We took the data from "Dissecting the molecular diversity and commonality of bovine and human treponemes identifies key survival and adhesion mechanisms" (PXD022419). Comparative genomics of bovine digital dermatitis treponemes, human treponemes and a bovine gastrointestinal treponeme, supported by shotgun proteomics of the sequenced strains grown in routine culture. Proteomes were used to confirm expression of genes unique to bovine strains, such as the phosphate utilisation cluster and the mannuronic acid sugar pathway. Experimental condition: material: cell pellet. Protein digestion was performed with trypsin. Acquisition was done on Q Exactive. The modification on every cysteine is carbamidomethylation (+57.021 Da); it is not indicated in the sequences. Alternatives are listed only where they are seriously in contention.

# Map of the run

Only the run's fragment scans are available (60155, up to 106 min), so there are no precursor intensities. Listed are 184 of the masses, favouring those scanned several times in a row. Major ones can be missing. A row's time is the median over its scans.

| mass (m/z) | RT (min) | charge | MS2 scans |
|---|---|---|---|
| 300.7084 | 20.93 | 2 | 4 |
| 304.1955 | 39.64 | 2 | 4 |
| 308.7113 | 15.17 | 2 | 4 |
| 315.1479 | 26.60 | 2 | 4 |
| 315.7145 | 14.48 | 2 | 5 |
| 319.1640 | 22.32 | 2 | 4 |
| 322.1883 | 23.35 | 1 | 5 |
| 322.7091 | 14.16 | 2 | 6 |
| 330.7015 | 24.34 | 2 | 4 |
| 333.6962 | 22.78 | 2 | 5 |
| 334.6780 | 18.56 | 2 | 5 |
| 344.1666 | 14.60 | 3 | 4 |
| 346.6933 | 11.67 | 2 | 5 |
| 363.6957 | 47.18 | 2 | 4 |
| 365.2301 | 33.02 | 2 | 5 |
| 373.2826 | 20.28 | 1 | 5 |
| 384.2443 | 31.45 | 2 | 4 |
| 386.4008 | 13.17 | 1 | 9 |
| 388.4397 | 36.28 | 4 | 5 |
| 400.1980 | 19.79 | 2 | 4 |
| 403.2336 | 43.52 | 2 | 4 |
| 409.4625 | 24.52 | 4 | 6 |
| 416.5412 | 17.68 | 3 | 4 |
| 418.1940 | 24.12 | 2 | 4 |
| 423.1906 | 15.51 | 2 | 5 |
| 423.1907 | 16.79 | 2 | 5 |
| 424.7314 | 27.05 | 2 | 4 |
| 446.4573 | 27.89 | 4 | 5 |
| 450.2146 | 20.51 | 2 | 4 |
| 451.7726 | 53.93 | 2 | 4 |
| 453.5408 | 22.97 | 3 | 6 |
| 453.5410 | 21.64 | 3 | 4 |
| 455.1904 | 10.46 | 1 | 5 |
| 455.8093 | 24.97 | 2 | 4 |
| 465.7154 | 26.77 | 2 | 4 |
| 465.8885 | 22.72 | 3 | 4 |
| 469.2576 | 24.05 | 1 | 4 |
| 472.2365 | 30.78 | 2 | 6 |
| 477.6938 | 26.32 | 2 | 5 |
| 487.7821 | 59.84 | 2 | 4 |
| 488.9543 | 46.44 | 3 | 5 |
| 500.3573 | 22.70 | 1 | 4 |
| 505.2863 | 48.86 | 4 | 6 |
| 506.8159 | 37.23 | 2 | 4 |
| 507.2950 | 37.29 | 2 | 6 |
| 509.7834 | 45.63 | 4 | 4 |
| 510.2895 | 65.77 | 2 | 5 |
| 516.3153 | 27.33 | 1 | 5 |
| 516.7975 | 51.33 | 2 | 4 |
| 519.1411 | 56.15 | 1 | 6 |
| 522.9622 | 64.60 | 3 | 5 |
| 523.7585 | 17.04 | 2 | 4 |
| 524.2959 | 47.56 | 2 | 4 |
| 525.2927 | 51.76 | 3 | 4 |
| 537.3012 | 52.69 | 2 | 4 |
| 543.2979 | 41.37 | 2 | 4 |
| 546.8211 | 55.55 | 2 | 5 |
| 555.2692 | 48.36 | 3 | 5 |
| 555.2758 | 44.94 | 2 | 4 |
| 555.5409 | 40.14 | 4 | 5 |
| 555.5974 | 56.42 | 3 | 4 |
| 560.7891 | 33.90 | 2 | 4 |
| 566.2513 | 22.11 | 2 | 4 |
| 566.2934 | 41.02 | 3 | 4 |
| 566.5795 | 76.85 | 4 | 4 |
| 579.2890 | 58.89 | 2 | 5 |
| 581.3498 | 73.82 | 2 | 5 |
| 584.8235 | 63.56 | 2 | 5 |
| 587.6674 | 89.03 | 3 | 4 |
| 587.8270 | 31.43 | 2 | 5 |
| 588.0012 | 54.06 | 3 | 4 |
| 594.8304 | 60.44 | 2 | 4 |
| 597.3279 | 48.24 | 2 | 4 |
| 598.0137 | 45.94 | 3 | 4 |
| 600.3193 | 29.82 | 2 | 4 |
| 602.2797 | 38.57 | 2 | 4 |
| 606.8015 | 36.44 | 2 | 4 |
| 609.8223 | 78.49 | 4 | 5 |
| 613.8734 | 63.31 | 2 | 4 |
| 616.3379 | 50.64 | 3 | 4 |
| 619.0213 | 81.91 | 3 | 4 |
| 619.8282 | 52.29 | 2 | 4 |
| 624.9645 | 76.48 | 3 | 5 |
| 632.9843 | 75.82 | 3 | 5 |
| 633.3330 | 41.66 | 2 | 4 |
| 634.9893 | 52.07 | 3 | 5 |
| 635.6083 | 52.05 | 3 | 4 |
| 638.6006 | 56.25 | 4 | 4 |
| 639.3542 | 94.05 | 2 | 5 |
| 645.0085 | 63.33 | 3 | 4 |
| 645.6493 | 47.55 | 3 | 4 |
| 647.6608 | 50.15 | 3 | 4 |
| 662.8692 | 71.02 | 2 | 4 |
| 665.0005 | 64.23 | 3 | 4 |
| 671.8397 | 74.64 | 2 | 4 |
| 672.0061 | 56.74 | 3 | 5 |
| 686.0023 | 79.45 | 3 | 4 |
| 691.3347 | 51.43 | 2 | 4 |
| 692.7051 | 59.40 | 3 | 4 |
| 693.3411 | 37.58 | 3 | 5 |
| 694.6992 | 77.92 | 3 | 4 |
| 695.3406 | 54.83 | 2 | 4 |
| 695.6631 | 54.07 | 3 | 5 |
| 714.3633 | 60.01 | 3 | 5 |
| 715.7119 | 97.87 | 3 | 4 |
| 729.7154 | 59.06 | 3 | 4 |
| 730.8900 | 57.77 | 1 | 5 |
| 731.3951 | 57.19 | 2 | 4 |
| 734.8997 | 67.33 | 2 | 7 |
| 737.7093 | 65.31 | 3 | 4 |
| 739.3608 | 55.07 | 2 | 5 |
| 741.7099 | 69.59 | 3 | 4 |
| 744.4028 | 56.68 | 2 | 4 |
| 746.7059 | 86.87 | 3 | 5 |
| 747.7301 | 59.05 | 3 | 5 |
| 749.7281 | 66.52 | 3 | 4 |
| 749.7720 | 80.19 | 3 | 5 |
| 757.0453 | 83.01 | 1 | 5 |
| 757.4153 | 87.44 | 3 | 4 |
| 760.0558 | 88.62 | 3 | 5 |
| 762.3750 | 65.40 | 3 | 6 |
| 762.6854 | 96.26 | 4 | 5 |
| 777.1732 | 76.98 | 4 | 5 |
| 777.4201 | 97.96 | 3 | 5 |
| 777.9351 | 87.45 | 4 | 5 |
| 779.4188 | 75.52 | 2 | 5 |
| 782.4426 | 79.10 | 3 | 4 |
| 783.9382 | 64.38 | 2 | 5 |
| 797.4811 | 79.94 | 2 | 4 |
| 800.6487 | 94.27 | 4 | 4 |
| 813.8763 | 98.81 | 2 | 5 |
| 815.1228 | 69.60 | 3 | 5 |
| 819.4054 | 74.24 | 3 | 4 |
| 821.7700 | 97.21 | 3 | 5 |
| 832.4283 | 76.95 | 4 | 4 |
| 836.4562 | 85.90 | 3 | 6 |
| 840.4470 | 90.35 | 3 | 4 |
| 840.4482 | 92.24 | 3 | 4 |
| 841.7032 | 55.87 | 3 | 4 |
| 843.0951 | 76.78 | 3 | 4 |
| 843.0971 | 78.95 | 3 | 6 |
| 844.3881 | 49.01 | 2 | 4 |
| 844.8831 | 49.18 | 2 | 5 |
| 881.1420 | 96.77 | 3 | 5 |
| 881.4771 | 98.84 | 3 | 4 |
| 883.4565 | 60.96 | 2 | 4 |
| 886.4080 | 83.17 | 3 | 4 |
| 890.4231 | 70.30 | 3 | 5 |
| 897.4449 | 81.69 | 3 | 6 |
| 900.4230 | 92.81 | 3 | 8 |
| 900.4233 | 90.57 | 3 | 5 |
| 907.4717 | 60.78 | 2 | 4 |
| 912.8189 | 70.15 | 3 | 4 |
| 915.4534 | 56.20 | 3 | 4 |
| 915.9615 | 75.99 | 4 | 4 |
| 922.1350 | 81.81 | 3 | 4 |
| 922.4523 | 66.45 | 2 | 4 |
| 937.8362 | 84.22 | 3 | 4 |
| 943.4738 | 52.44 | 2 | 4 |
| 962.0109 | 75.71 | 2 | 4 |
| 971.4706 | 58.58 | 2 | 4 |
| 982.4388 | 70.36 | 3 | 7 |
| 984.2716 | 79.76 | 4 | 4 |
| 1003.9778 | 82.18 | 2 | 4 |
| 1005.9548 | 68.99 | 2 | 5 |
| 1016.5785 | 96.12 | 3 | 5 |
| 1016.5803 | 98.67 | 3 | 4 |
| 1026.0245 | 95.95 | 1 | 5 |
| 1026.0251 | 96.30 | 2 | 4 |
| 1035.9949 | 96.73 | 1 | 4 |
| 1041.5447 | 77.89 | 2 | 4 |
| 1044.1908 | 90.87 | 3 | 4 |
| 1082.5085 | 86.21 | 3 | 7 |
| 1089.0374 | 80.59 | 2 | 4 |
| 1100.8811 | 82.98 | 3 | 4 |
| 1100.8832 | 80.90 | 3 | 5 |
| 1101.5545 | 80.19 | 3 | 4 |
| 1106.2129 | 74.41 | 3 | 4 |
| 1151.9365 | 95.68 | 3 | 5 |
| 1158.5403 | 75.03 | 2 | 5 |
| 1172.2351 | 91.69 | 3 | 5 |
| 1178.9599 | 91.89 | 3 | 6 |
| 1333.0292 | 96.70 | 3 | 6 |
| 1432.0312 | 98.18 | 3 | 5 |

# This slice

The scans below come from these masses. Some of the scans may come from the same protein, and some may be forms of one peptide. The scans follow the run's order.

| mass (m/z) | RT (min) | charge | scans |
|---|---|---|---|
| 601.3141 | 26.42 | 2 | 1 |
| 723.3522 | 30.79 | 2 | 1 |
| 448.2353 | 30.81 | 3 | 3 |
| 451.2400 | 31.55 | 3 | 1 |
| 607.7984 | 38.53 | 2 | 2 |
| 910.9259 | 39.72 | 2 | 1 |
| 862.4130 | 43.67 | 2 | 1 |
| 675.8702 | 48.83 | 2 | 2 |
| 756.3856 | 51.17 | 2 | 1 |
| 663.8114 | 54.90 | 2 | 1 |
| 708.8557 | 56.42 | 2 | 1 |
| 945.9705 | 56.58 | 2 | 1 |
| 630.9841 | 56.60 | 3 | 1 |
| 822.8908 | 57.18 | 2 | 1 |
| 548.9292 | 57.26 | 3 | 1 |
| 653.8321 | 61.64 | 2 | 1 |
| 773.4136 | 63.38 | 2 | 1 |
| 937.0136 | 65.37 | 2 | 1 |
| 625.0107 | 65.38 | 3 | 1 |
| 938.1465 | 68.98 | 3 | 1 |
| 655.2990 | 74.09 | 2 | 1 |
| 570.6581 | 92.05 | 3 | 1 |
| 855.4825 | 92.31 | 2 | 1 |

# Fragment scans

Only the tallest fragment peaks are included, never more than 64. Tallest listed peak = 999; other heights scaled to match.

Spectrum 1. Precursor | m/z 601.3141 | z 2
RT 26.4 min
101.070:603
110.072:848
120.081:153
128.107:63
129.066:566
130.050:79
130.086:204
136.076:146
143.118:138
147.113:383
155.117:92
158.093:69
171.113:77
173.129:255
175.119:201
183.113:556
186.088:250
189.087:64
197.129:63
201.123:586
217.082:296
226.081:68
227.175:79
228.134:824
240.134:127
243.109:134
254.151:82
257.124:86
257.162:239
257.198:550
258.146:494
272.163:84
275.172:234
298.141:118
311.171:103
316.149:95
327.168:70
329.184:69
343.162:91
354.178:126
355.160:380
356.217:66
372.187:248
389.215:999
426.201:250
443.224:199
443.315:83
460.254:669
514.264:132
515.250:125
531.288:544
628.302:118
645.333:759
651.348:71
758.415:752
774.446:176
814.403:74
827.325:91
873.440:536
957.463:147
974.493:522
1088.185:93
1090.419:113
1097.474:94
Explained peaks: 147.113 [y1], 275.172 [y2], 389.215 [y3], 460.254 [y4], 531.288 [y5], 645.333 [y6], 758.415 [y7], 873.440 [y8], 974.493 [y9], 129.066 [b2], 228.134 [b3], 329.184 [b4], 130.086 [y1-NH3], 257.162 [y2-H2O], 258.146 [y2-NH3], 372.187 [y3-NH3], 443.224 [y4-NH3], 514.264 [y5-NH3], 628.302 [y6-NH3], 957.463 [y9-NH3], 311.171 [b4-H2O], 426.201 [b5-H2O], 101.070 [a2], 143.118 [internal-AV-CO], 158.093 [internal-NA-CO], 171.113 [internal-AV], 173.129 [internal-VT-CO], 183.113 [internal-VT-H2O], 186.088 [internal-NA], 189.087 [internal-TD-CO], 201.123 [internal-VT], 217.082 [internal-TD], 243.109 [internal-NQ], 254.151 [internal-AVT-H2O], 257.124 [internal-NAA], 272.163 [internal-AVT], 298.141 [internal-VTD-H2O], 316.149 [internal-VTD], 343.162 [internal-DLN]
Leading candidate: GAVTDLNAANQK
Estimated confidence: 99%
Alternatives: none close
Protein: Ig-like domain-containing protein (FUT82_04270, A0AAE6IS66, Treponema phagedenis)

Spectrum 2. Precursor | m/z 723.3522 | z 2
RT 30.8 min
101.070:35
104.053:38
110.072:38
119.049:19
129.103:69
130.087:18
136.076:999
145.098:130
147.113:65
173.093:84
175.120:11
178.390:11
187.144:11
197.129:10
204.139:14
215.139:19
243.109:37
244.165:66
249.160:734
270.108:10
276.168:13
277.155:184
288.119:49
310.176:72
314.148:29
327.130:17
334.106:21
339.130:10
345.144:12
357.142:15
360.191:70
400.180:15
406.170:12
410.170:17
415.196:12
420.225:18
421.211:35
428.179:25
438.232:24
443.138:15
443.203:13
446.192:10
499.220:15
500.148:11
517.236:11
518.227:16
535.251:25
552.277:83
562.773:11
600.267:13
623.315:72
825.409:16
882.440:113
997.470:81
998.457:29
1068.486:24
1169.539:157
Explained peaks: 147.113 [y1], 310.176 [y2], 438.232 [y3], 552.277 [y4], 623.315 [y5], 825.409 [y7], 882.440 [y8], 1068.486 [y10], 1169.539 [y11], 277.155 [b2], 129.103 [y1-H2O], 130.087 [y1-NH3], 420.225 [y3-H2O], 421.211 [y3-NH3], 535.251 [y4-NH3], 360.191 [b3-H2O], 249.160 [a2], 145.098 [internal-TA-CO], 173.093 [internal-TA], 187.144 [internal-IT-CO], 197.129 [internal-IT-H2O], 215.139 [internal-IT], 243.109 [internal-NQ], 270.108 [internal-TAD-H2O], 288.119 [internal-TAD], 314.148 [internal-ANQ], 406.170 [internal-NQY], 415.196 [internal-TANQ], 101.070 [immonium Q], 136.076 [immonium Y]
Leading candidate: YITADGTTANQYK
Estimated confidence: 99%
Alternatives: none close
Protein: Ig-like domain-containing protein (FUT82_04270, A0AAE6IS66, Treponema phagedenis)

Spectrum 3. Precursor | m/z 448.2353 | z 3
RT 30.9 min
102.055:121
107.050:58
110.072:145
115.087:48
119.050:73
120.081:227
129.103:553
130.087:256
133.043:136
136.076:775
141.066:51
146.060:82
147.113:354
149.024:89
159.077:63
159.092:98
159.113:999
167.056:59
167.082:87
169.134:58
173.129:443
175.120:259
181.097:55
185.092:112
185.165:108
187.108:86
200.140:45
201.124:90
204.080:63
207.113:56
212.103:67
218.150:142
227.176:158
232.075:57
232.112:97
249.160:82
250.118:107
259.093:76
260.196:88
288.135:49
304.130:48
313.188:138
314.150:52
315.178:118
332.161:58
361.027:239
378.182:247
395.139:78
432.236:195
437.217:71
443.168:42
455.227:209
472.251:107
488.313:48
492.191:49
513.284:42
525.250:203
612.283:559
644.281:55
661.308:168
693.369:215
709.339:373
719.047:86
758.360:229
Explained peaks: 175.120 [y1], 432.236 [y3], 661.308 [y5], 758.360 [y6], 472.251 [b5], 644.281 [y5-NH3], 455.227 [b5-NH3], 159.092 [immonium W]
Leading candidate: KGTANIPNDAWR
Estimated confidence: 90%
Alternatives: none close
Protein: Ig-like domain-containing protein (FUT82_04270, A0AAE6IS66, Treponema phagedenis)
Further peaks fit a co-eluting peptide: SVPSFCAK, 2+, precursor 448.22. Ions: 147.113 [y1], 187.108 [b2], 218.150 [y2], 378.182 [y3], 525.250 [y4], 612.283 [y5], 709.339 [y6]

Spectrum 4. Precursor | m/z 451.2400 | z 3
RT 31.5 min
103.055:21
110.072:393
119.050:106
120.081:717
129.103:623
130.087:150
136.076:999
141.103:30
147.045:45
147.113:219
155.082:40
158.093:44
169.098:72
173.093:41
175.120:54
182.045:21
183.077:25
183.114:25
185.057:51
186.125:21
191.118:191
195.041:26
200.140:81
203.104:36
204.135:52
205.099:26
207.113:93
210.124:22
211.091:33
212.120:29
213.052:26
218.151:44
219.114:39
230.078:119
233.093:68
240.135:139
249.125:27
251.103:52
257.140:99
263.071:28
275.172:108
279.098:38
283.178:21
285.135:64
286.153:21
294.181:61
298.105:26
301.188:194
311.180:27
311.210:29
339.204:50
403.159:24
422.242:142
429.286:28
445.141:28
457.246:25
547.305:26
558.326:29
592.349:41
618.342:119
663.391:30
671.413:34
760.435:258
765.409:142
Explained peaks: 147.113 [y1], 218.151 [y2], 275.172 [y3], 422.242 [y4], 592.349 [y6], 663.391 [y7], 760.435 [y8], 279.098 [b2], 129.103 [y1-H2O], 130.087 [y1-NH3], 200.140 [y2-H2O], 251.103 [a2], 141.103 [internal-PA-CO], 169.098 [internal-PA], 205.099 [internal-FG], 230.078 [internal-DN], 240.135 [internal-PAA], 339.204 [internal-PAAV], 120.081 [immonium F], 136.076 [immonium Y]
Leading candidate: YDNAKPAAVFGAK
Estimated confidence: 99%
Alternatives: none close
Protein: Ig-like domain-containing protein (FUT82_04270, A0AAE6IS66, Treponema phagedenis)
Further peaks fit a co-eluting peptide: AFEADM[+15.9949]LEKPGK, 3+, precursor 451.23. Ions: 204.135 [y2], 219.114 [b2], 301.188 [y3], 429.286 [y4], 558.326 [y5], 671.413 [y6]

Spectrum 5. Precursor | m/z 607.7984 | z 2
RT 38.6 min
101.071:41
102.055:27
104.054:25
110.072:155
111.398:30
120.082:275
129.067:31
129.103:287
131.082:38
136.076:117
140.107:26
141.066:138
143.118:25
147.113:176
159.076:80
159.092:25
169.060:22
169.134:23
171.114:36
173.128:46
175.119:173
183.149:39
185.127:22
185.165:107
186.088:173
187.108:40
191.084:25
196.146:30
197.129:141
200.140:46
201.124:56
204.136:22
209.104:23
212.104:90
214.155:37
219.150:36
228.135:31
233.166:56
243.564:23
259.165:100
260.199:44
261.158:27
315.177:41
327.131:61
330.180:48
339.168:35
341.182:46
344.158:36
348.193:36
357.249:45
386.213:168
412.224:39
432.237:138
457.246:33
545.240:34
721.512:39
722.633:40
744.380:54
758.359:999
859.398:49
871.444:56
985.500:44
Compared with scan 3, the neutral mass is about 128.10 Da lighter. Shared peaks include scan 3's y1, y3 and y6. Moved by the same mass: that scan's b5 to 344.158 (b4 here).
Explained peaks: 175.119 [y1], 432.237 [y3], 758.359 [y6], 871.444 [y7], 985.500 [y8], 159.076 [b2], 344.158 [b4], 457.246 [b5], 141.066 [b2-H2O], 212.104 [b3-H2O], 327.131 [b4-NH3], 131.082 [a2], 159.092 [immonium W]
Leading candidate: GTANIPNDAWR
Estimated confidence: 90%
Alternatives: none close
Protein: Ig-like domain-containing protein (FUT82_04270, A0AAE6IS66, Treponema phagedenis)

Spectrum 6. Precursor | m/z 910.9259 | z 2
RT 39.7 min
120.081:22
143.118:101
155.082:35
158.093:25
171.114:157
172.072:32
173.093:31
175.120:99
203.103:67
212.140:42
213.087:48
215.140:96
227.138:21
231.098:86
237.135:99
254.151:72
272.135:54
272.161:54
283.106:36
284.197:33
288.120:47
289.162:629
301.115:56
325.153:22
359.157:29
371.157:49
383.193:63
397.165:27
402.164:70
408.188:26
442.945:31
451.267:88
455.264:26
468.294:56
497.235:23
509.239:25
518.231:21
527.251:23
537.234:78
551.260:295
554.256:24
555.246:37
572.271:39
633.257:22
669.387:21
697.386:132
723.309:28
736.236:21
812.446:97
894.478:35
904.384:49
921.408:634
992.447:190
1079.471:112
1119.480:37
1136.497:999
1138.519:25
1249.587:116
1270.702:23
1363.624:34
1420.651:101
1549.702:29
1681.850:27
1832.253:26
Explained peaks: 175.120 [y1], 289.162 [y2], 551.260 [y4], 723.309 [y6], 921.408 [y8], 992.447 [y9], 1079.471 [y10], 1136.497 [y11], 1249.587 [y12], 1363.624 [y13], 1420.651 [y14], 1549.702 [y15], 171.114 [b2], 272.161 [b3], 572.271 [b6], 158.093 [y1-NH3], 272.135 [y2-NH3], 904.384 [y8-NH3], 1119.480 [y11-NH3], 254.151 [b3-H2O], 383.193 [b4-H2O], 554.256 [b6-H2O], 555.246 [b6-NH3], 143.118 [a2], 155.082 [internal-AT-H2O], 172.072 [internal-GN], 173.093 [internal-AT], 203.103 [internal-TE-CO], 213.087 [internal-TE-H2O], 231.098 [internal-TE], 283.106 [internal-EGN-H2O], 288.120 [internal-TEG], 301.115 [internal-EGN], 359.157 [internal-ATEG], 371.157 [internal-PTGD], 402.164 [internal-TEGN], 633.257 [internal-PTGDFD], 120.081 [immonium F]
Leading candidate: VATEGNIGSAPTGDFDNR
Estimated confidence: 99%
Alternatives: none close
Protein: Ig-like domain-containing protein (FUT82_04270, A0AAE6IS66, Treponema phagedenis)

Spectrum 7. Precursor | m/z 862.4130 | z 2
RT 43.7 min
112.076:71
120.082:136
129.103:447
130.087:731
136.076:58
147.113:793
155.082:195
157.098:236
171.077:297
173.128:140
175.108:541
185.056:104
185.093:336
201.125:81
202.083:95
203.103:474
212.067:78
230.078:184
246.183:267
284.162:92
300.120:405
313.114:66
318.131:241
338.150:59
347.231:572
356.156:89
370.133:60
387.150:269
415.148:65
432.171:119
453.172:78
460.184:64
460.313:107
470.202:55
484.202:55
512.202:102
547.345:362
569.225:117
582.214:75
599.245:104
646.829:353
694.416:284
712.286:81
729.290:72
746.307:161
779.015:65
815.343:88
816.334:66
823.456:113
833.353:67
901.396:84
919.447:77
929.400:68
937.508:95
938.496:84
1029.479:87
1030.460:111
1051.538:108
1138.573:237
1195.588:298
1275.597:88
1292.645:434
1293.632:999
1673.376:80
Explained peaks: 147.113 [y1], 246.183 [y2], 347.231 [y3], 460.313 [y4], 547.345 [y5], 694.416 [y6], 823.456 [y7], 937.508 [y8], 1051.538 [y9], 1138.573 [y10], 1195.588 [y11], 1292.645 [y12], 646.829 [y12^2+], 203.103 [b2], 318.131 [b3], 432.171 [b4], 129.103 [y1-H2O], 130.087 [y1-NH3], 185.093 [b2-H2O], 300.120 [b3-H2O], 415.148 [b4-NH3], 512.202 [b5-NH3], 569.225 [b6-NH3], 175.108 [a2], 155.082 [internal-PG], 173.128 [internal-SI-CO], 201.125 [internal-SI], 202.083 [internal-SN], 230.078 [internal-DN], 356.156 [internal-NPGS], 470.202 [internal-PGSNN], 599.245 [internal-PGSNNE], 120.082 [immonium F]
Leading candidate: TTDNPGSNNEFSITVK
Estimated confidence: 99%
Alternatives: none close
Protein: Ig-like domain-containing protein (FUT82_04270, A0AAE6IS66, Treponema phagedenis)

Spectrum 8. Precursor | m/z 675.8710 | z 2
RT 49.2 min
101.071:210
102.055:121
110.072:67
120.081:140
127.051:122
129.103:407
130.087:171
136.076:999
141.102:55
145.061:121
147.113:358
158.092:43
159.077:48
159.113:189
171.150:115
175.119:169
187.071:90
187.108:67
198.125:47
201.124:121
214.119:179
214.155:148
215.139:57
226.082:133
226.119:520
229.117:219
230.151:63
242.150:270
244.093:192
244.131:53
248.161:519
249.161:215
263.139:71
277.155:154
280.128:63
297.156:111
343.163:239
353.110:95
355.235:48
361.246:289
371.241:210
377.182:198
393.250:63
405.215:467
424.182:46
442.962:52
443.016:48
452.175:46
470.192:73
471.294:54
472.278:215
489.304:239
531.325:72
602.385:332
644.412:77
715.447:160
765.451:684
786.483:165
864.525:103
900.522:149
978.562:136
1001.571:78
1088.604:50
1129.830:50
Explained peaks: 147.113 [y1], 248.161 [y2], 361.246 [y3], 489.304 [y4], 602.385 [y5], 765.451 [y6], 864.525 [y7], 978.562 [y8], 145.061 [b2], 244.131 [b3], 129.103 [y1-H2O], 130.087 [y1-NH3], 230.151 [y2-H2O], 471.294 [y4-H2O], 472.278 [y4-NH3], 127.051 [b2-H2O], 226.119 [b3-H2O], 470.192 [b5-NH3], 159.113 [internal-SV-CO], 187.108 [internal-SV], 201.124 [internal-VE-CO], 214.119 [internal-NV], 214.155 [internal-IQ-CO], 215.139 [internal-IT], 226.082 [internal-EN-H2O], 229.117 [internal-VE], 242.150 [internal-IQ], 244.093 [internal-EN], 249.161 [internal-YI-CO], 263.139 [internal-VY], 277.155 [internal-YI], 343.163 [internal-VEN], 355.235 [internal-IQI], 377.182 [internal-NVY], 405.215 [internal-YIQ], 101.071 [immonium Q], 102.055 [immonium E], 136.076 [immonium Y]
Leading candidate: GSVENVYIQITK
Estimated confidence: 99%
Alternatives: none close
Protein: Ig-like domain-containing protein (FUT82_04270, A0AAE6IS66, Treponema phagedenis)

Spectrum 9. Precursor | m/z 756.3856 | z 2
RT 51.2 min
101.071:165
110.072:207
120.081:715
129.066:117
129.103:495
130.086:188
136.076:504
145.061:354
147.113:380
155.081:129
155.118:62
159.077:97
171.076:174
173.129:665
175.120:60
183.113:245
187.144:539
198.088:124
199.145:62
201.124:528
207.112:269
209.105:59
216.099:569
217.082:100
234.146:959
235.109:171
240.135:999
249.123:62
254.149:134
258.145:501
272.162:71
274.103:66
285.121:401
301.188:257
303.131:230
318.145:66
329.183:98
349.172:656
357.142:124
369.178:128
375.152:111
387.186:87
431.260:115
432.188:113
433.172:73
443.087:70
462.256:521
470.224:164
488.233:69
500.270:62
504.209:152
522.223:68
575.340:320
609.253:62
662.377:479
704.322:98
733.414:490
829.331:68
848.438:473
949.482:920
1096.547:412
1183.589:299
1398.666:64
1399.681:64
Explained peaks: 147.113 [y1], 234.146 [y2], 349.172 [y3], 462.256 [y4], 575.340 [y5], 662.377 [y6], 733.414 [y7], 848.438 [y8], 949.482 [y9], 1096.547 [y10], 1183.589 [y11], 1398.666 [y14], 201.124 [b2], 258.145 [b3], 329.183 [b4], 129.103 [y1-H2O], 130.086 [y1-NH3], 183.113 [b2-H2O], 240.135 [b3-H2O], 173.129 [a2], 301.188 [a4], 101.071 [internal-GA-CO], 129.066 [internal-GA], 145.061 [internal-SG], 159.077 [internal-AS], 198.088 [internal-SGA-H2O], 207.112 [internal-SF-CO], 216.099 [internal-SGA], 217.082 [internal-TD], 235.109 [internal-SF], 249.123 [internal-FT], 254.149 [internal-ASL-H2O], 272.162 [internal-ASL], 274.103 [internal-DAS], 303.131 [internal-SGAS], 375.152 [internal-TDAS], 387.186 [internal-DASL], 120.081 [immonium F], 1399.681 [y14 iso1]
Leading candidate: ISGASFTDASLIDSK
Estimated confidence: 99%
Alternatives: none close
Protein: Ig-like domain-containing protein (FUT82_04270, A0AAE6IS66, Treponema phagedenis)

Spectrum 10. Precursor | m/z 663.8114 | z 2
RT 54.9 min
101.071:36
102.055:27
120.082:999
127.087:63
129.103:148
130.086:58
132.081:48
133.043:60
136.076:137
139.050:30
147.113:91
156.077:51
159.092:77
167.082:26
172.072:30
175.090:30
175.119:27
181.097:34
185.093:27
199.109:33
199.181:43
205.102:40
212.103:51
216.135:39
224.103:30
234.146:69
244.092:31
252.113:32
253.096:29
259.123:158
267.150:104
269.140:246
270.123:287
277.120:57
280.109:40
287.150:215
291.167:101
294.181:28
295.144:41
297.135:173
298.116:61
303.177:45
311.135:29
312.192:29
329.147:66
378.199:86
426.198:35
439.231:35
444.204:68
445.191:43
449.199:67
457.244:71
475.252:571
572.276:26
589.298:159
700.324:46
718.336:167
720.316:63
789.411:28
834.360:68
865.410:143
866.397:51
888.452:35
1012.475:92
Explained peaks: 147.113 [y1], 234.146 [y2], 291.167 [y3], 378.199 [y4], 475.252 [y5], 589.298 [y6], 718.336 [y7], 865.410 [y8], 1012.475 [y9], 129.103 [y1-H2O], 130.086 [y1-NH3], 216.135 [y2-H2O], 457.244 [y5-H2O], 572.276 [y6-NH3], 700.324 [y7-H2O], 297.135 [b2-H2O], 298.116 [b2-NH3], 444.204 [b3-H2O], 445.191 [b3-NH3], 720.316 [b5-H2O], 834.360 [b6-H2O], 101.071 [a1], 287.150 [a2], 167.082 [internal-PS-H2O], 185.093 [internal-PS], 212.103 [internal-NP], 244.092 [internal-EN], 267.150 [internal-FF-CO], 277.120 [internal-FE], 295.144 [internal-FF], 329.147 [internal-PSGS], 102.055 [immonium E], 120.082 [immonium F], 159.092 [immonium W]
Leading candidate: QWFFENPSGSK
Estimated confidence: 99%
Alternatives: none close
Protein: Ig-like domain-containing protein (FUT82_04270, A0AAE6IS66, Treponema phagedenis)

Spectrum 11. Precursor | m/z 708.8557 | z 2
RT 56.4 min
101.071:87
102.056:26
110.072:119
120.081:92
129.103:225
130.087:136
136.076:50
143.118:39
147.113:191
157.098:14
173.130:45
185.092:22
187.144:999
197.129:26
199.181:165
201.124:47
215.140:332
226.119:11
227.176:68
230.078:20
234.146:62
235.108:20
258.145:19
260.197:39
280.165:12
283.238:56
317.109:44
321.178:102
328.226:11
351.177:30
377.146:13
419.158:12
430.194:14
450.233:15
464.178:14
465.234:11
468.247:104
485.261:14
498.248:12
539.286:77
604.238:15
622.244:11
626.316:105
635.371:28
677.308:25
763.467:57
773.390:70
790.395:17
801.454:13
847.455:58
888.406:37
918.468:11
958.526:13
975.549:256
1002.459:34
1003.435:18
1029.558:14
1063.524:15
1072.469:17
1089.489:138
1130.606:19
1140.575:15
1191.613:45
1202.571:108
Explained peaks: 147.113 [y1], 234.146 [y2], 321.178 [y3], 468.247 [y4], 539.286 [y5], 626.316 [y6], 773.390 [y7], 888.406 [y8], 1002.459 [y9], 1089.489 [y10], 1202.571 [y11], 215.140 [b2], 328.226 [b3], 129.103 [y1-H2O], 130.087 [y1-NH3], 450.233 [y4-H2O], 1072.469 [y10-NH3], 197.129 [b2-H2O], 187.144 [a2], 173.130 [internal-LS-CO], 199.181 [internal-IL-CO], 201.124 [internal-LS], 227.176 [internal-IL], 230.078 [internal-ND], 235.108 [internal-FS], 317.109 [internal-SND], 377.146 [internal-NDF], 430.194 [internal-LSND], 464.178 [internal-SNDF], 120.081 [immonium F]
Leading candidate: TILSNDFSAFSSK
Estimated confidence: 99%
Alternatives: none close
Protein: Ig-like domain-containing protein (FUT82_04270, A0AAE6IS66, Treponema phagedenis)

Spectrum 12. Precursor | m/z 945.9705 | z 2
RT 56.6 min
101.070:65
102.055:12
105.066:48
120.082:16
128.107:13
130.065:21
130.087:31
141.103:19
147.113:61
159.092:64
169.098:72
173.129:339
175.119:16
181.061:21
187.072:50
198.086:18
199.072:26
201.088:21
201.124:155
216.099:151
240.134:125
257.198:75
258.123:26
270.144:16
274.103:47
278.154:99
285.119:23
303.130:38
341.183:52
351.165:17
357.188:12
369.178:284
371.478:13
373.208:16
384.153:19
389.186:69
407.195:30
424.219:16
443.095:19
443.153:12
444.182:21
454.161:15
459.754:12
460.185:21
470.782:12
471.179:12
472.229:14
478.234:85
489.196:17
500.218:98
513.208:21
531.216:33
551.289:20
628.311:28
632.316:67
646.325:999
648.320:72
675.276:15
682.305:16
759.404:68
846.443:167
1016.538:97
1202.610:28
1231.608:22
Explained peaks: 147.113 [y1], 278.154 [y2], 407.195 [y3], 478.234 [y4], 646.325 [y6], 759.404 [y7], 846.443 [y8], 1016.538 [y10], 1202.610 [y11], 201.124 [b2], 130.087 [y1-NH3], 389.186 [y3-H2O], 628.311 [y6-H2O], 270.144 [b3-H2O], 173.129 [a2], 141.103 [internal-PA-CO], 169.098 [internal-PA], 187.072 [internal-GE], 198.086 [internal-SQ-H2O], 201.088 [internal-AE], 216.099 [internal-SQ], 240.134 [internal-PAA], 258.123 [internal-WA], 274.103 [internal-SGE], 285.119 [internal-SQS-H2O], 303.130 [internal-SQS], 369.178 [internal-PAAE], 460.185 [internal-SGEW], 500.218 [internal-PAAEM], 101.070 [immonium Q], 102.055 [immonium E], 159.092 [immonium W]
Leading candidate: TVSQSGEWAVSIPAAEMK
Estimated confidence: 99%
Alternatives: none close
Protein: Ig-like domain-containing protein (FUT82_04270, A0AAE6IS66, Treponema phagedenis)

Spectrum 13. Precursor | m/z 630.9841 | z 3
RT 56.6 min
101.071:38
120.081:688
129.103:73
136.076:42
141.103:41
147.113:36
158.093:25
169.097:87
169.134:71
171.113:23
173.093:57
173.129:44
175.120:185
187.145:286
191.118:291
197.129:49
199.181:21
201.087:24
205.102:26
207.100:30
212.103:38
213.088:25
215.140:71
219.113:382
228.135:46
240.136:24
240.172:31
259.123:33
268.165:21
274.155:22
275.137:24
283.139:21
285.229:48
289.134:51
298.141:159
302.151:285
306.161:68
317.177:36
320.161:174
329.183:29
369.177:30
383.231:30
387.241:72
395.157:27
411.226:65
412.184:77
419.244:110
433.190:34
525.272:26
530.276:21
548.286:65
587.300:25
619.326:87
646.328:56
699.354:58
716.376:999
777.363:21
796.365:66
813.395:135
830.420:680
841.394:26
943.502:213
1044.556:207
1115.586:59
Explained peaks: 147.113 [y1], 275.137 [y5^2+], 646.328 [y6], 129.103 [y1-H2O], 173.129 [a2], 101.071 [immonium Q]
Leading candidate: TVSQSGEWAVSIPAAEMK
Estimated confidence: 60%
Alternatives: none close
Protein: Ig-like domain-containing protein (FUT82_04270, A0AAE6IS66, Treponema phagedenis), if the peptide is right
Further peaks fit a co-eluting peptide: FATINPAEIMR, 2+, precursor 631.83. Ions: 175.120 [y1], 219.113 [b2], 306.161 [y2], 320.161 [b3], 419.244 [y3], 548.286 [y4], 619.326 [y5], 716.376 [y6], 830.420 [y7], 943.502 [y8], 1044.556 [y9], 1115.586 [y10]

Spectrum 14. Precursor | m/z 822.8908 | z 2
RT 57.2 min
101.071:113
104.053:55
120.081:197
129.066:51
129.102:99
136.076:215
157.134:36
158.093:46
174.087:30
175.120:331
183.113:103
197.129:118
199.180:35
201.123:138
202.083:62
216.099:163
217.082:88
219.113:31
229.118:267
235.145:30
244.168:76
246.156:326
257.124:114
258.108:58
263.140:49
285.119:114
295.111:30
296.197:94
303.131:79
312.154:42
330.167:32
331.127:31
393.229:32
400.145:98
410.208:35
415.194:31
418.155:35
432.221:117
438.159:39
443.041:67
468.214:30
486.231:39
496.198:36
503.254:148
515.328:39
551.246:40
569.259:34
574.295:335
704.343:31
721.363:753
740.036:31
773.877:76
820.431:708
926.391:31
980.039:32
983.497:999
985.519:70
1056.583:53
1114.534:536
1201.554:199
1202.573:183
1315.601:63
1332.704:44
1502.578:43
Explained peaks: 175.120 [y1], 246.156 [y2], 432.221 [y4], 503.254 [y5], 574.295 [y6], 721.363 [y7], 820.431 [y8], 983.497 [y9], 1114.534 [y10], 1201.554 [y11], 1315.601 [y12], 229.118 [b2], 330.167 [b3], 158.093 [y1-NH3], 415.194 [y4-NH3], 486.231 [y5-NH3], 704.343 [y7-NH3], 312.154 [b3-H2O], 201.123 [a2], 101.071 [internal-AG-CO], 129.066 [internal-AG], 174.087 [internal-NS-CO], 202.083 [internal-NS], 216.099 [internal-TN], 217.082 [internal-DT], 219.113 [internal-FA], 235.145 [internal-YV-CO], 258.108 [internal-AGE], 263.140 [internal-YV], 285.119 [internal-TNS-H2O], 295.111 [internal-MY], 303.131 [internal-TNS], 331.127 [internal-DTN], 410.208 [internal-YVF], 418.155 [internal-DTNS], 104.053 [immonium M], 120.081 [immonium F], 136.076 [immonium Y]
Leading candidate: IDTNSMYVFAAGEAR
Estimated confidence: 99%
Alternatives: none close
Protein: Ig-like domain-containing protein (FUT82_04270, A0AAE6IS66, Treponema phagedenis)

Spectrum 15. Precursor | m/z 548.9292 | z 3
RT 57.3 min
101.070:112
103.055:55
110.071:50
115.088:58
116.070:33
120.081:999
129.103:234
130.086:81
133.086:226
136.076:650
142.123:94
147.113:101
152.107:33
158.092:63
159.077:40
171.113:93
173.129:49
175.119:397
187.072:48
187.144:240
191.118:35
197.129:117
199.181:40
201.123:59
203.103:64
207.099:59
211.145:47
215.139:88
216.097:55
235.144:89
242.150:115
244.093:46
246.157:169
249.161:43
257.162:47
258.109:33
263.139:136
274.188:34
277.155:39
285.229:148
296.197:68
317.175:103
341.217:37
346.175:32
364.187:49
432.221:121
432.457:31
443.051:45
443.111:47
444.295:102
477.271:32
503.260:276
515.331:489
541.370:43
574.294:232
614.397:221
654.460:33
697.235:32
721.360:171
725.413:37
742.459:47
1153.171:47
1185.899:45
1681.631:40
The same neutral mass as scan 14, at another charge and at about the same time. Recurring here: that scan's y1, y2, y4, y5, y6 and y7.
Explained peaks: 175.119 [y1], 246.157 [y2], 432.221 [y4], 503.260 [y5], 574.294 [y6], 721.360 [y7], 158.092 [y1-NH3], 201.123 [a2], 159.077 [internal-GE-CO], 187.072 [internal-GE], 216.097 [internal-TN], 235.144 [internal-YV-CO], 258.109 [internal-AGE], 263.139 [internal-YV], 120.081 [immonium F], 136.076 [immonium Y]
Leading candidate: IDTNSMYVFAAGEAR
Estimated confidence: 85%
Alternatives: none close
Protein: Ig-like domain-containing protein (FUT82_04270, A0AAE6IS66, Treponema phagedenis)
Further peaks fit a co-eluting peptide: ITVYLADQQVAAVVR, 3+, precursor 549.32. Ions: 215.139 [b2], 274.188 [y2], 444.295 [y4], 477.271 [b4], 515.331 [y5], 614.397 [y6], 742.459 [y7]

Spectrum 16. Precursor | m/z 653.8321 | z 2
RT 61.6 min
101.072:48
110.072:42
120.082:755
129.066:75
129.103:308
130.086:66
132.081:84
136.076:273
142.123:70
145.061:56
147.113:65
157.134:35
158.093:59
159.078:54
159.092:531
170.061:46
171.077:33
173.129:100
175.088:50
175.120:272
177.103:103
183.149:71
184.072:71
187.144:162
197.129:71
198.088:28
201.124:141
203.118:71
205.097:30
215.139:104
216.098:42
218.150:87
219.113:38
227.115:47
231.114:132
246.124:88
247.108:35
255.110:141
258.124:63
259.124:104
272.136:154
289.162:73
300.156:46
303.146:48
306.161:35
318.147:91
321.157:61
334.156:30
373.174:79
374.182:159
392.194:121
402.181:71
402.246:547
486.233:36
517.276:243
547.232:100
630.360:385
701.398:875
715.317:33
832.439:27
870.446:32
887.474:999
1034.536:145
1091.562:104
Explained peaks: 175.120 [y1], 289.162 [y2], 402.246 [y3], 517.276 [y4], 630.360 [y5], 701.398 [y6], 887.474 [y7], 1034.536 [y8], 1091.562 [y9], 129.066 [b2], 216.098 [b3], 158.093 [y1-NH3], 272.136 [y2-NH3], 870.446 [y7-NH3], 198.088 [b3-H2O], 255.110 [b4-H2O], 402.181 [b5-H2O], 101.072 [a2], 145.061 [internal-GS], 177.103 [internal-GF-CO], 205.097 [internal-GF], 258.124 [internal-WA], 300.156 [internal-ALD], 306.161 [internal-FW-CO], 334.156 [internal-FW], 486.233 [internal-WALD], 120.082 [immonium F], 159.092 [immonium W]
Leading candidate: AGSGFWALDINR
Estimated confidence: 99%
Alternatives: none close
Protein: Ig-like domain-containing protein (FUT82_04270, A0AAE6IS66, Treponema phagedenis)

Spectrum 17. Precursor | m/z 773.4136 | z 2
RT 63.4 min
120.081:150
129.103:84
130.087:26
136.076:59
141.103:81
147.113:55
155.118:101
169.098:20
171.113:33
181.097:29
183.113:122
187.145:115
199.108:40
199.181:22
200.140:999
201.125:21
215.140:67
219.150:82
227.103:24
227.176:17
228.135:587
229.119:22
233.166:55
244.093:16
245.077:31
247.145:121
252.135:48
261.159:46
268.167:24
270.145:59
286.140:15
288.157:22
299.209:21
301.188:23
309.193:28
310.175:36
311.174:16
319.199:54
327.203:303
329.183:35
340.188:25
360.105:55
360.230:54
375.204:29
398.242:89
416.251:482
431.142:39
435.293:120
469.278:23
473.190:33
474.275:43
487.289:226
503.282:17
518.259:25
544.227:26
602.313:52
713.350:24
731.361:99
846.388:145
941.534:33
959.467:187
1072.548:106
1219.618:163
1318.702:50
Explained peaks: 147.113 [y1], 319.199 [y3], 416.251 [y4], 487.289 [y5], 602.313 [y6], 731.361 [y7], 846.388 [y8], 959.467 [y9], 1072.548 [y10], 1219.618 [y11], 1318.702 [y12], 228.135 [b2], 327.203 [b3], 474.275 [b4], 129.103 [y1-H2O], 130.087 [y1-NH3], 201.125 [y2-NH3], 301.188 [y3-H2O], 398.242 [y4-H2O], 469.278 [y5-H2O], 713.350 [y7-H2O], 309.193 [b3-H2O], 310.175 [b3-NH3], 200.140 [a2], 299.209 [a3], 141.103 [internal-AP-CO], 169.098 [internal-AP], 171.113 [internal-PT-CO], 181.097 [internal-PT-H2O], 199.108 [internal-PT], 199.181 [internal-LL-CO], 219.150 [internal-VF-CO], 227.176 [internal-LL], 229.119 [internal-LD], 233.166 [internal-FL-CO], 245.077 [internal-DE], 247.145 [internal-VF], 252.135 [internal-APT-H2O], 261.159 [internal-FL], 270.145 [internal-APT], 360.105 [internal-DED], 360.230 [internal-IVF], 431.142 [internal-DEDA], 473.190 [internal-LDED], 120.081 [immonium F]
Leading candidate: NIVFLLDEDAPTAK
Estimated confidence: 99%
Alternatives: none close
Protein: Ig-like domain-containing protein (FUT82_04270, A0AAE6IS66, Treponema phagedenis)

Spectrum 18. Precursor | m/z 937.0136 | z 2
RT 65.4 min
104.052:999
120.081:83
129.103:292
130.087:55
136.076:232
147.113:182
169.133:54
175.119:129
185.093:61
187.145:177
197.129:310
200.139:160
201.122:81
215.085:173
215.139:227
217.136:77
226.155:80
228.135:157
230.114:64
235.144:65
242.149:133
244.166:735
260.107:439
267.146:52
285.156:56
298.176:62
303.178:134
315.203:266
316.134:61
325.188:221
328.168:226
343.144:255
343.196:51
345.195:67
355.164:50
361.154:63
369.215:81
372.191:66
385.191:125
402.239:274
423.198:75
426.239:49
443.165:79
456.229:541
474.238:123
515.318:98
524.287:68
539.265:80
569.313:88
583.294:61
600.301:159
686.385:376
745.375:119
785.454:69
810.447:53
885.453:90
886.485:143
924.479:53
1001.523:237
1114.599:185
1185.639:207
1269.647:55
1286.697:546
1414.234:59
Explained peaks: 147.113 [y1], 244.166 [y2], 315.203 [y3], 402.239 [y4], 515.318 [y5], 686.385 [y7], 785.454 [y8], 1001.523 [y10], 1114.599 [y11], 1185.639 [y12], 1286.697 [y13], 260.107 [b3], 474.238 [b5], 129.103 [y1-H2O], 130.087 [y1-NH3], 226.155 [y2-H2O], 298.176 [y3-NH3], 456.229 [b5-H2O], 569.313 [b6-H2O], 187.145 [internal-LT-CO], 197.129 [internal-LT-H2O], 200.139 [internal-NI-CO], 201.122 [internal-TV], 215.139 [internal-LT], 228.135 [internal-NI], 285.156 [internal-GNI], 369.215 [internal-ISAP], 372.191 [internal-TVGN], 104.052 [immonium M]
Leading candidate: AGMLTITAIDTVGNISAPK
Estimated confidence: 98%
Alternatives: none close
Protein: Ig-like domain-containing protein (FUT82_04270, A0AAE6IS66, Treponema phagedenis)

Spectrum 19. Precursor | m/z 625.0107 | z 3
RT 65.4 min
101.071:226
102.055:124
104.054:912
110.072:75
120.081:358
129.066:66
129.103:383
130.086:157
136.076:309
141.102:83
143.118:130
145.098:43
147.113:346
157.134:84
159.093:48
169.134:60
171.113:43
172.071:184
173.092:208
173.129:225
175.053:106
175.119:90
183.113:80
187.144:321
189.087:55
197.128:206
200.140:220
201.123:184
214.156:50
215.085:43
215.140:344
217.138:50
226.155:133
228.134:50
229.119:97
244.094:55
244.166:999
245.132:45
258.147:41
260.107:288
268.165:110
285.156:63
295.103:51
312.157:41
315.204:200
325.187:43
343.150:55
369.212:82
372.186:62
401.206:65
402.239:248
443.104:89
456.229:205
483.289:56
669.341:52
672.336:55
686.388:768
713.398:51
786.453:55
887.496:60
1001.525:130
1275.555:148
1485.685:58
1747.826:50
The same neutral mass as scan 18, in a different charge state and at about the same time. Recurring here: that scan's b3, y1, y2, y3, y4, y7 and y10.
Explained peaks: 147.113 [y1], 244.166 [y2], 315.204 [y3], 402.239 [y4], 686.388 [y7], 1001.525 [y10], 129.066 [b2], 260.107 [b3], 129.103 [y1-H2O], 130.086 [y1-NH3], 226.155 [y2-H2O], 456.229 [b5-H2O], 101.071 [a2], 145.098 [internal-TA-CO], 172.071 [internal-GN], 173.092 [internal-TA], 173.129 [internal-TV-CO], 183.113 [internal-TV-H2O], 187.144 [internal-LT-CO], 197.128 [internal-LT-H2O], 200.140 [internal-NI-CO], 201.123 [internal-TV], 215.140 [internal-LT], 217.138 [internal-ML-CO], 228.134 [internal-NI], 229.119 [internal-ID], 245.132 [internal-ML], 258.147 [internal-TVG], 285.156 [internal-GNI], 369.212 [internal-ISAP], 372.186 [internal-TVGN], 401.206 [internal-TAID], 104.054 [immonium M]
Leading candidate: AGMLTITAIDTVGNISAPK
Estimated confidence: 90%
Alternatives: none close
Protein: Ig-like domain-containing protein (FUT82_04270, A0AAE6IS66, Treponema phagedenis)

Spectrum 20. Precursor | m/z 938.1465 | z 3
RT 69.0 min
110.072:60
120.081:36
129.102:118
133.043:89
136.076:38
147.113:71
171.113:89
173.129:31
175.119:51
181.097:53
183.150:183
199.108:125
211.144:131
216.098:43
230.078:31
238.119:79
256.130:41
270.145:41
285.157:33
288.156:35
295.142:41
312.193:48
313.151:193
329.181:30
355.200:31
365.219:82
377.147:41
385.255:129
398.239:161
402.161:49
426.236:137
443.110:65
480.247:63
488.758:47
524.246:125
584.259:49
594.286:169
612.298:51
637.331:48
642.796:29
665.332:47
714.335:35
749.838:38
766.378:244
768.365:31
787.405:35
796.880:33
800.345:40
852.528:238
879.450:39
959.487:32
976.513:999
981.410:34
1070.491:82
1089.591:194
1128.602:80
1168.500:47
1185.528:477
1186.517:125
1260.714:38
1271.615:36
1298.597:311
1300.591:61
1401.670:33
Explained peaks: 147.113 [y1], 365.219 [y3], 480.247 [y4], 594.286 [y5], 665.332 [y6], 766.378 [y7], 879.450 [y8], 976.513 [y9], 488.758 [y9^2+], 1089.591 [y10], 1070.491 [b10], 1185.528 [b11], 1298.597 [b12], 129.102 [y1-H2O], 959.487 [y9-NH3], 584.259 [b11-H2O^2+], 768.365 [b15-H2O^2+], 796.880 [b16-H2O^2+], 133.043 [a1], 171.113 [internal-GI], 181.097 [internal-PT-H2O], 183.150 [internal-LP-CO], 199.108 [internal-PT], 211.144 [internal-LP], 216.098 [internal-TGG], 230.078 [internal-ND], 238.119 [internal-PTG-H2O], 256.130 [internal-PTG], 312.193 [internal-LPT], 313.151 [internal-PTGG], 329.181 [internal-TGGI], 377.147 [internal-NDF], 402.161 [internal-TAND], 426.236 [internal-PTGGI], 612.298 [internal-PLTAND], 110.072 [immonium H], 120.081 [immonium F]
Leading candidate: CGTETIHSLADLPTGGIIPLTANDFAK
Estimated confidence: 90%
Alternatives: none close
Protein: Ig-like domain-containing protein (FUT82_04270, A0AAE6IS66, Treponema phagedenis)

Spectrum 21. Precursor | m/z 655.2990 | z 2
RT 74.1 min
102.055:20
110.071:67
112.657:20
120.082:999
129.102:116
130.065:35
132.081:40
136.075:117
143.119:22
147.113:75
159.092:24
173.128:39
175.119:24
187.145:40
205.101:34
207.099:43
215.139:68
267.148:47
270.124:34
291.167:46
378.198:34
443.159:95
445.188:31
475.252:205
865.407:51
Against scan 10, the neutral mass is about 17.02 Da lighter. Recurring here: scan 10's y1, y3, y4, y5 and y8.
Explained peaks: 147.113 [y1], 291.167 [y3], 378.198 [y4], 475.252 [y5], 865.407 [y8], 445.188 [b3], 129.102 [y1-H2O], 270.124 [a2], 102.055 [immonium E], 120.082 [immonium F], 159.092 [immonium W]
Leading candidate: [-17.0265]-QWFFENPSGSK
Estimated confidence: 99%
Alternatives: none close
Protein: Ig-like domain-containing protein (FUT82_04270, A0AAE6IS66, Treponema phagedenis)

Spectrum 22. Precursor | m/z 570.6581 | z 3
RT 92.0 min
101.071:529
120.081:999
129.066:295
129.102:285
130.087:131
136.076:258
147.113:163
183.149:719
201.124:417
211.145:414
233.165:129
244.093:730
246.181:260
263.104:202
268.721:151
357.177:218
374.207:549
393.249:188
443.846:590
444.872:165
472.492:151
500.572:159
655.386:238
Explained peaks: 147.113 [y1], 246.181 [y2], 393.249 [y3], 655.386 [y5], 129.066 [b2], 244.093 [b3], 357.177 [b4], 129.102 [y1-H2O], 130.087 [y1-NH3], 101.071 [a2], 183.149 [internal-LP-CO], 211.145 [internal-LP], 263.104 [internal-FD], 374.207 [internal-PLY], 120.081 [immonium F], 136.076 [immonium Y]
Leading candidate: GADILFDLPLYVFVK
Estimated confidence: 99%
Alternatives: none close
Protein: Ig-like domain-containing protein (FUT82_04270, A0AAE6IS66, Treponema phagedenis)

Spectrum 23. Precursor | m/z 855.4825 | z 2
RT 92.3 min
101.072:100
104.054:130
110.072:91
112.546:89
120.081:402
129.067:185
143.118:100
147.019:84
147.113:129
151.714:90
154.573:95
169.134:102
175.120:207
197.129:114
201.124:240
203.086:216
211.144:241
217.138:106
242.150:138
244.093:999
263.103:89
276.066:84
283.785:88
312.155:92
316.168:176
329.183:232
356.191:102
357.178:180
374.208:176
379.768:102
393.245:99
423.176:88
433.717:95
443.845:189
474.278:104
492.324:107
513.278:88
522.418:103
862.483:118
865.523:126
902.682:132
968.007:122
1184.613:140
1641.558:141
The same neutral mass as scan 22, in a different charge state and at about the same time. Shared peaks include scan 22's b2, b3, b4, y1 and y3.
Explained peaks: 147.113 [y1], 393.245 [y3], 492.324 [y4], 865.523 [y7], 129.067 [b2], 244.093 [b3], 357.178 [b4], 101.072 [a2], 329.183 [a4], 374.208 [internal-PLY], 120.081 [immonium F]
Leading candidate: GADILFDLPLYVFVK
Estimated confidence: 99%
Alternatives: none close
Protein: Ig-like domain-containing protein (FUT82_04270, A0AAE6IS66, Treponema phagedenis)

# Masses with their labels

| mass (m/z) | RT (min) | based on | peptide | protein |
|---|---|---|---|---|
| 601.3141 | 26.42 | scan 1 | GAVTDLNAANQK | Ig-like domain-containing protein (A0AAE6IS66) |
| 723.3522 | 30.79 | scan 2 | YITADGTTANQYK | Ig-like domain-containing protein (A0AAE6IS66) |
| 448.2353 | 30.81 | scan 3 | KGTANIPNDAWR | Ig-like domain-containing protein (A0AAE6IS66) |
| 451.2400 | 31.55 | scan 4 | YDNAKPAAVFGAK | Ig-like domain-containing protein (A0AAE6IS66) |
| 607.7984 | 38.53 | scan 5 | GTANIPNDAWR | Ig-like domain-containing protein (A0AAE6IS66) |
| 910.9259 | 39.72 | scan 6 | VATEGNIGSAPTGDFDNR | Ig-like domain-containing protein (A0AAE6IS66) |
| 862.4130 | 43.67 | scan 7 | TTDNPGSNNEFSITVK | Ig-like domain-containing protein (A0AAE6IS66) |
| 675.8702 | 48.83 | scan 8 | GSVENVYIQITK | Ig-like domain-containing protein (A0AAE6IS66) |
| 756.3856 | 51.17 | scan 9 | ISGASFTDASLIDSK | Ig-like domain-containing protein (A0AAE6IS66) |
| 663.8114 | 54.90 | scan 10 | QWFFENPSGSK | Ig-like domain-containing protein (A0AAE6IS66) |
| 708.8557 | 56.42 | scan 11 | TILSNDFSAFSSK | Ig-like domain-containing protein (A0AAE6IS66) |
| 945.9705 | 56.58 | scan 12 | TVSQSGEWAVSIPAAEMK | Ig-like domain-containing protein (A0AAE6IS66) |
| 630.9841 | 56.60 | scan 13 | TVSQSGEWAVSIPAAEMK (uncertain) | Ig-like domain-containing protein (A0AAE6IS66), if the peptide is right |
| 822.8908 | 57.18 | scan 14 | IDTNSMYVFAAGEAR | Ig-like domain-containing protein (A0AAE6IS66) |
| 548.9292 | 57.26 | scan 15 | IDTNSMYVFAAGEAR | Ig-like domain-containing protein (A0AAE6IS66) |
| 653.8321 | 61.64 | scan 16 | AGSGFWALDINR | Ig-like domain-containing protein (A0AAE6IS66) |
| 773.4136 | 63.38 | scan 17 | NIVFLLDEDAPTAK | Ig-like domain-containing protein (A0AAE6IS66) |
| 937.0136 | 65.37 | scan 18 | AGMLTITAIDTVGNISAPK | Ig-like domain-containing protein (A0AAE6IS66) |
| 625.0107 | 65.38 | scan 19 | AGMLTITAIDTVGNISAPK | Ig-like domain-containing protein (A0AAE6IS66) |
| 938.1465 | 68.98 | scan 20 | CGTETIHSLADLPTGGIIPLTANDFAK | Ig-like domain-containing protein (A0AAE6IS66) |
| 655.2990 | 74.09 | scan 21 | [-17.0265]-QWFFENPSGSK | Ig-like domain-containing protein (A0AAE6IS66) |
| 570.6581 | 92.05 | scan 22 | GADILFDLPLYVFVK | Ig-like domain-containing protein (A0AAE6IS66) |
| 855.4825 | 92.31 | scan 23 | GADILFDLPLYVFVK | Ig-like domain-containing protein (A0AAE6IS66) |

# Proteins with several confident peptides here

- Scans 1, 2, 3, 4, 5, 6, 7, 8, 9, 10, 11, 12, 14, 15, 16, 17, 18, 19, 20, 21, 22 and 23: 18 peptides of Ig-like domain-containing protein (FUT82_04270, A0AAE6IS66, Treponema phagedenis). These scans cover residues 1608-1620, 1652-1663, 1744-1755, 1775-1825, 1907-1919, 1927-1941, 1995-2006, 2045-2056, 2107-2124, 2184-2194, 2204-2219, 2241-2253, 2261-2290 and 2503-2529 of its 3352 residues. Scan 13 may belong here too.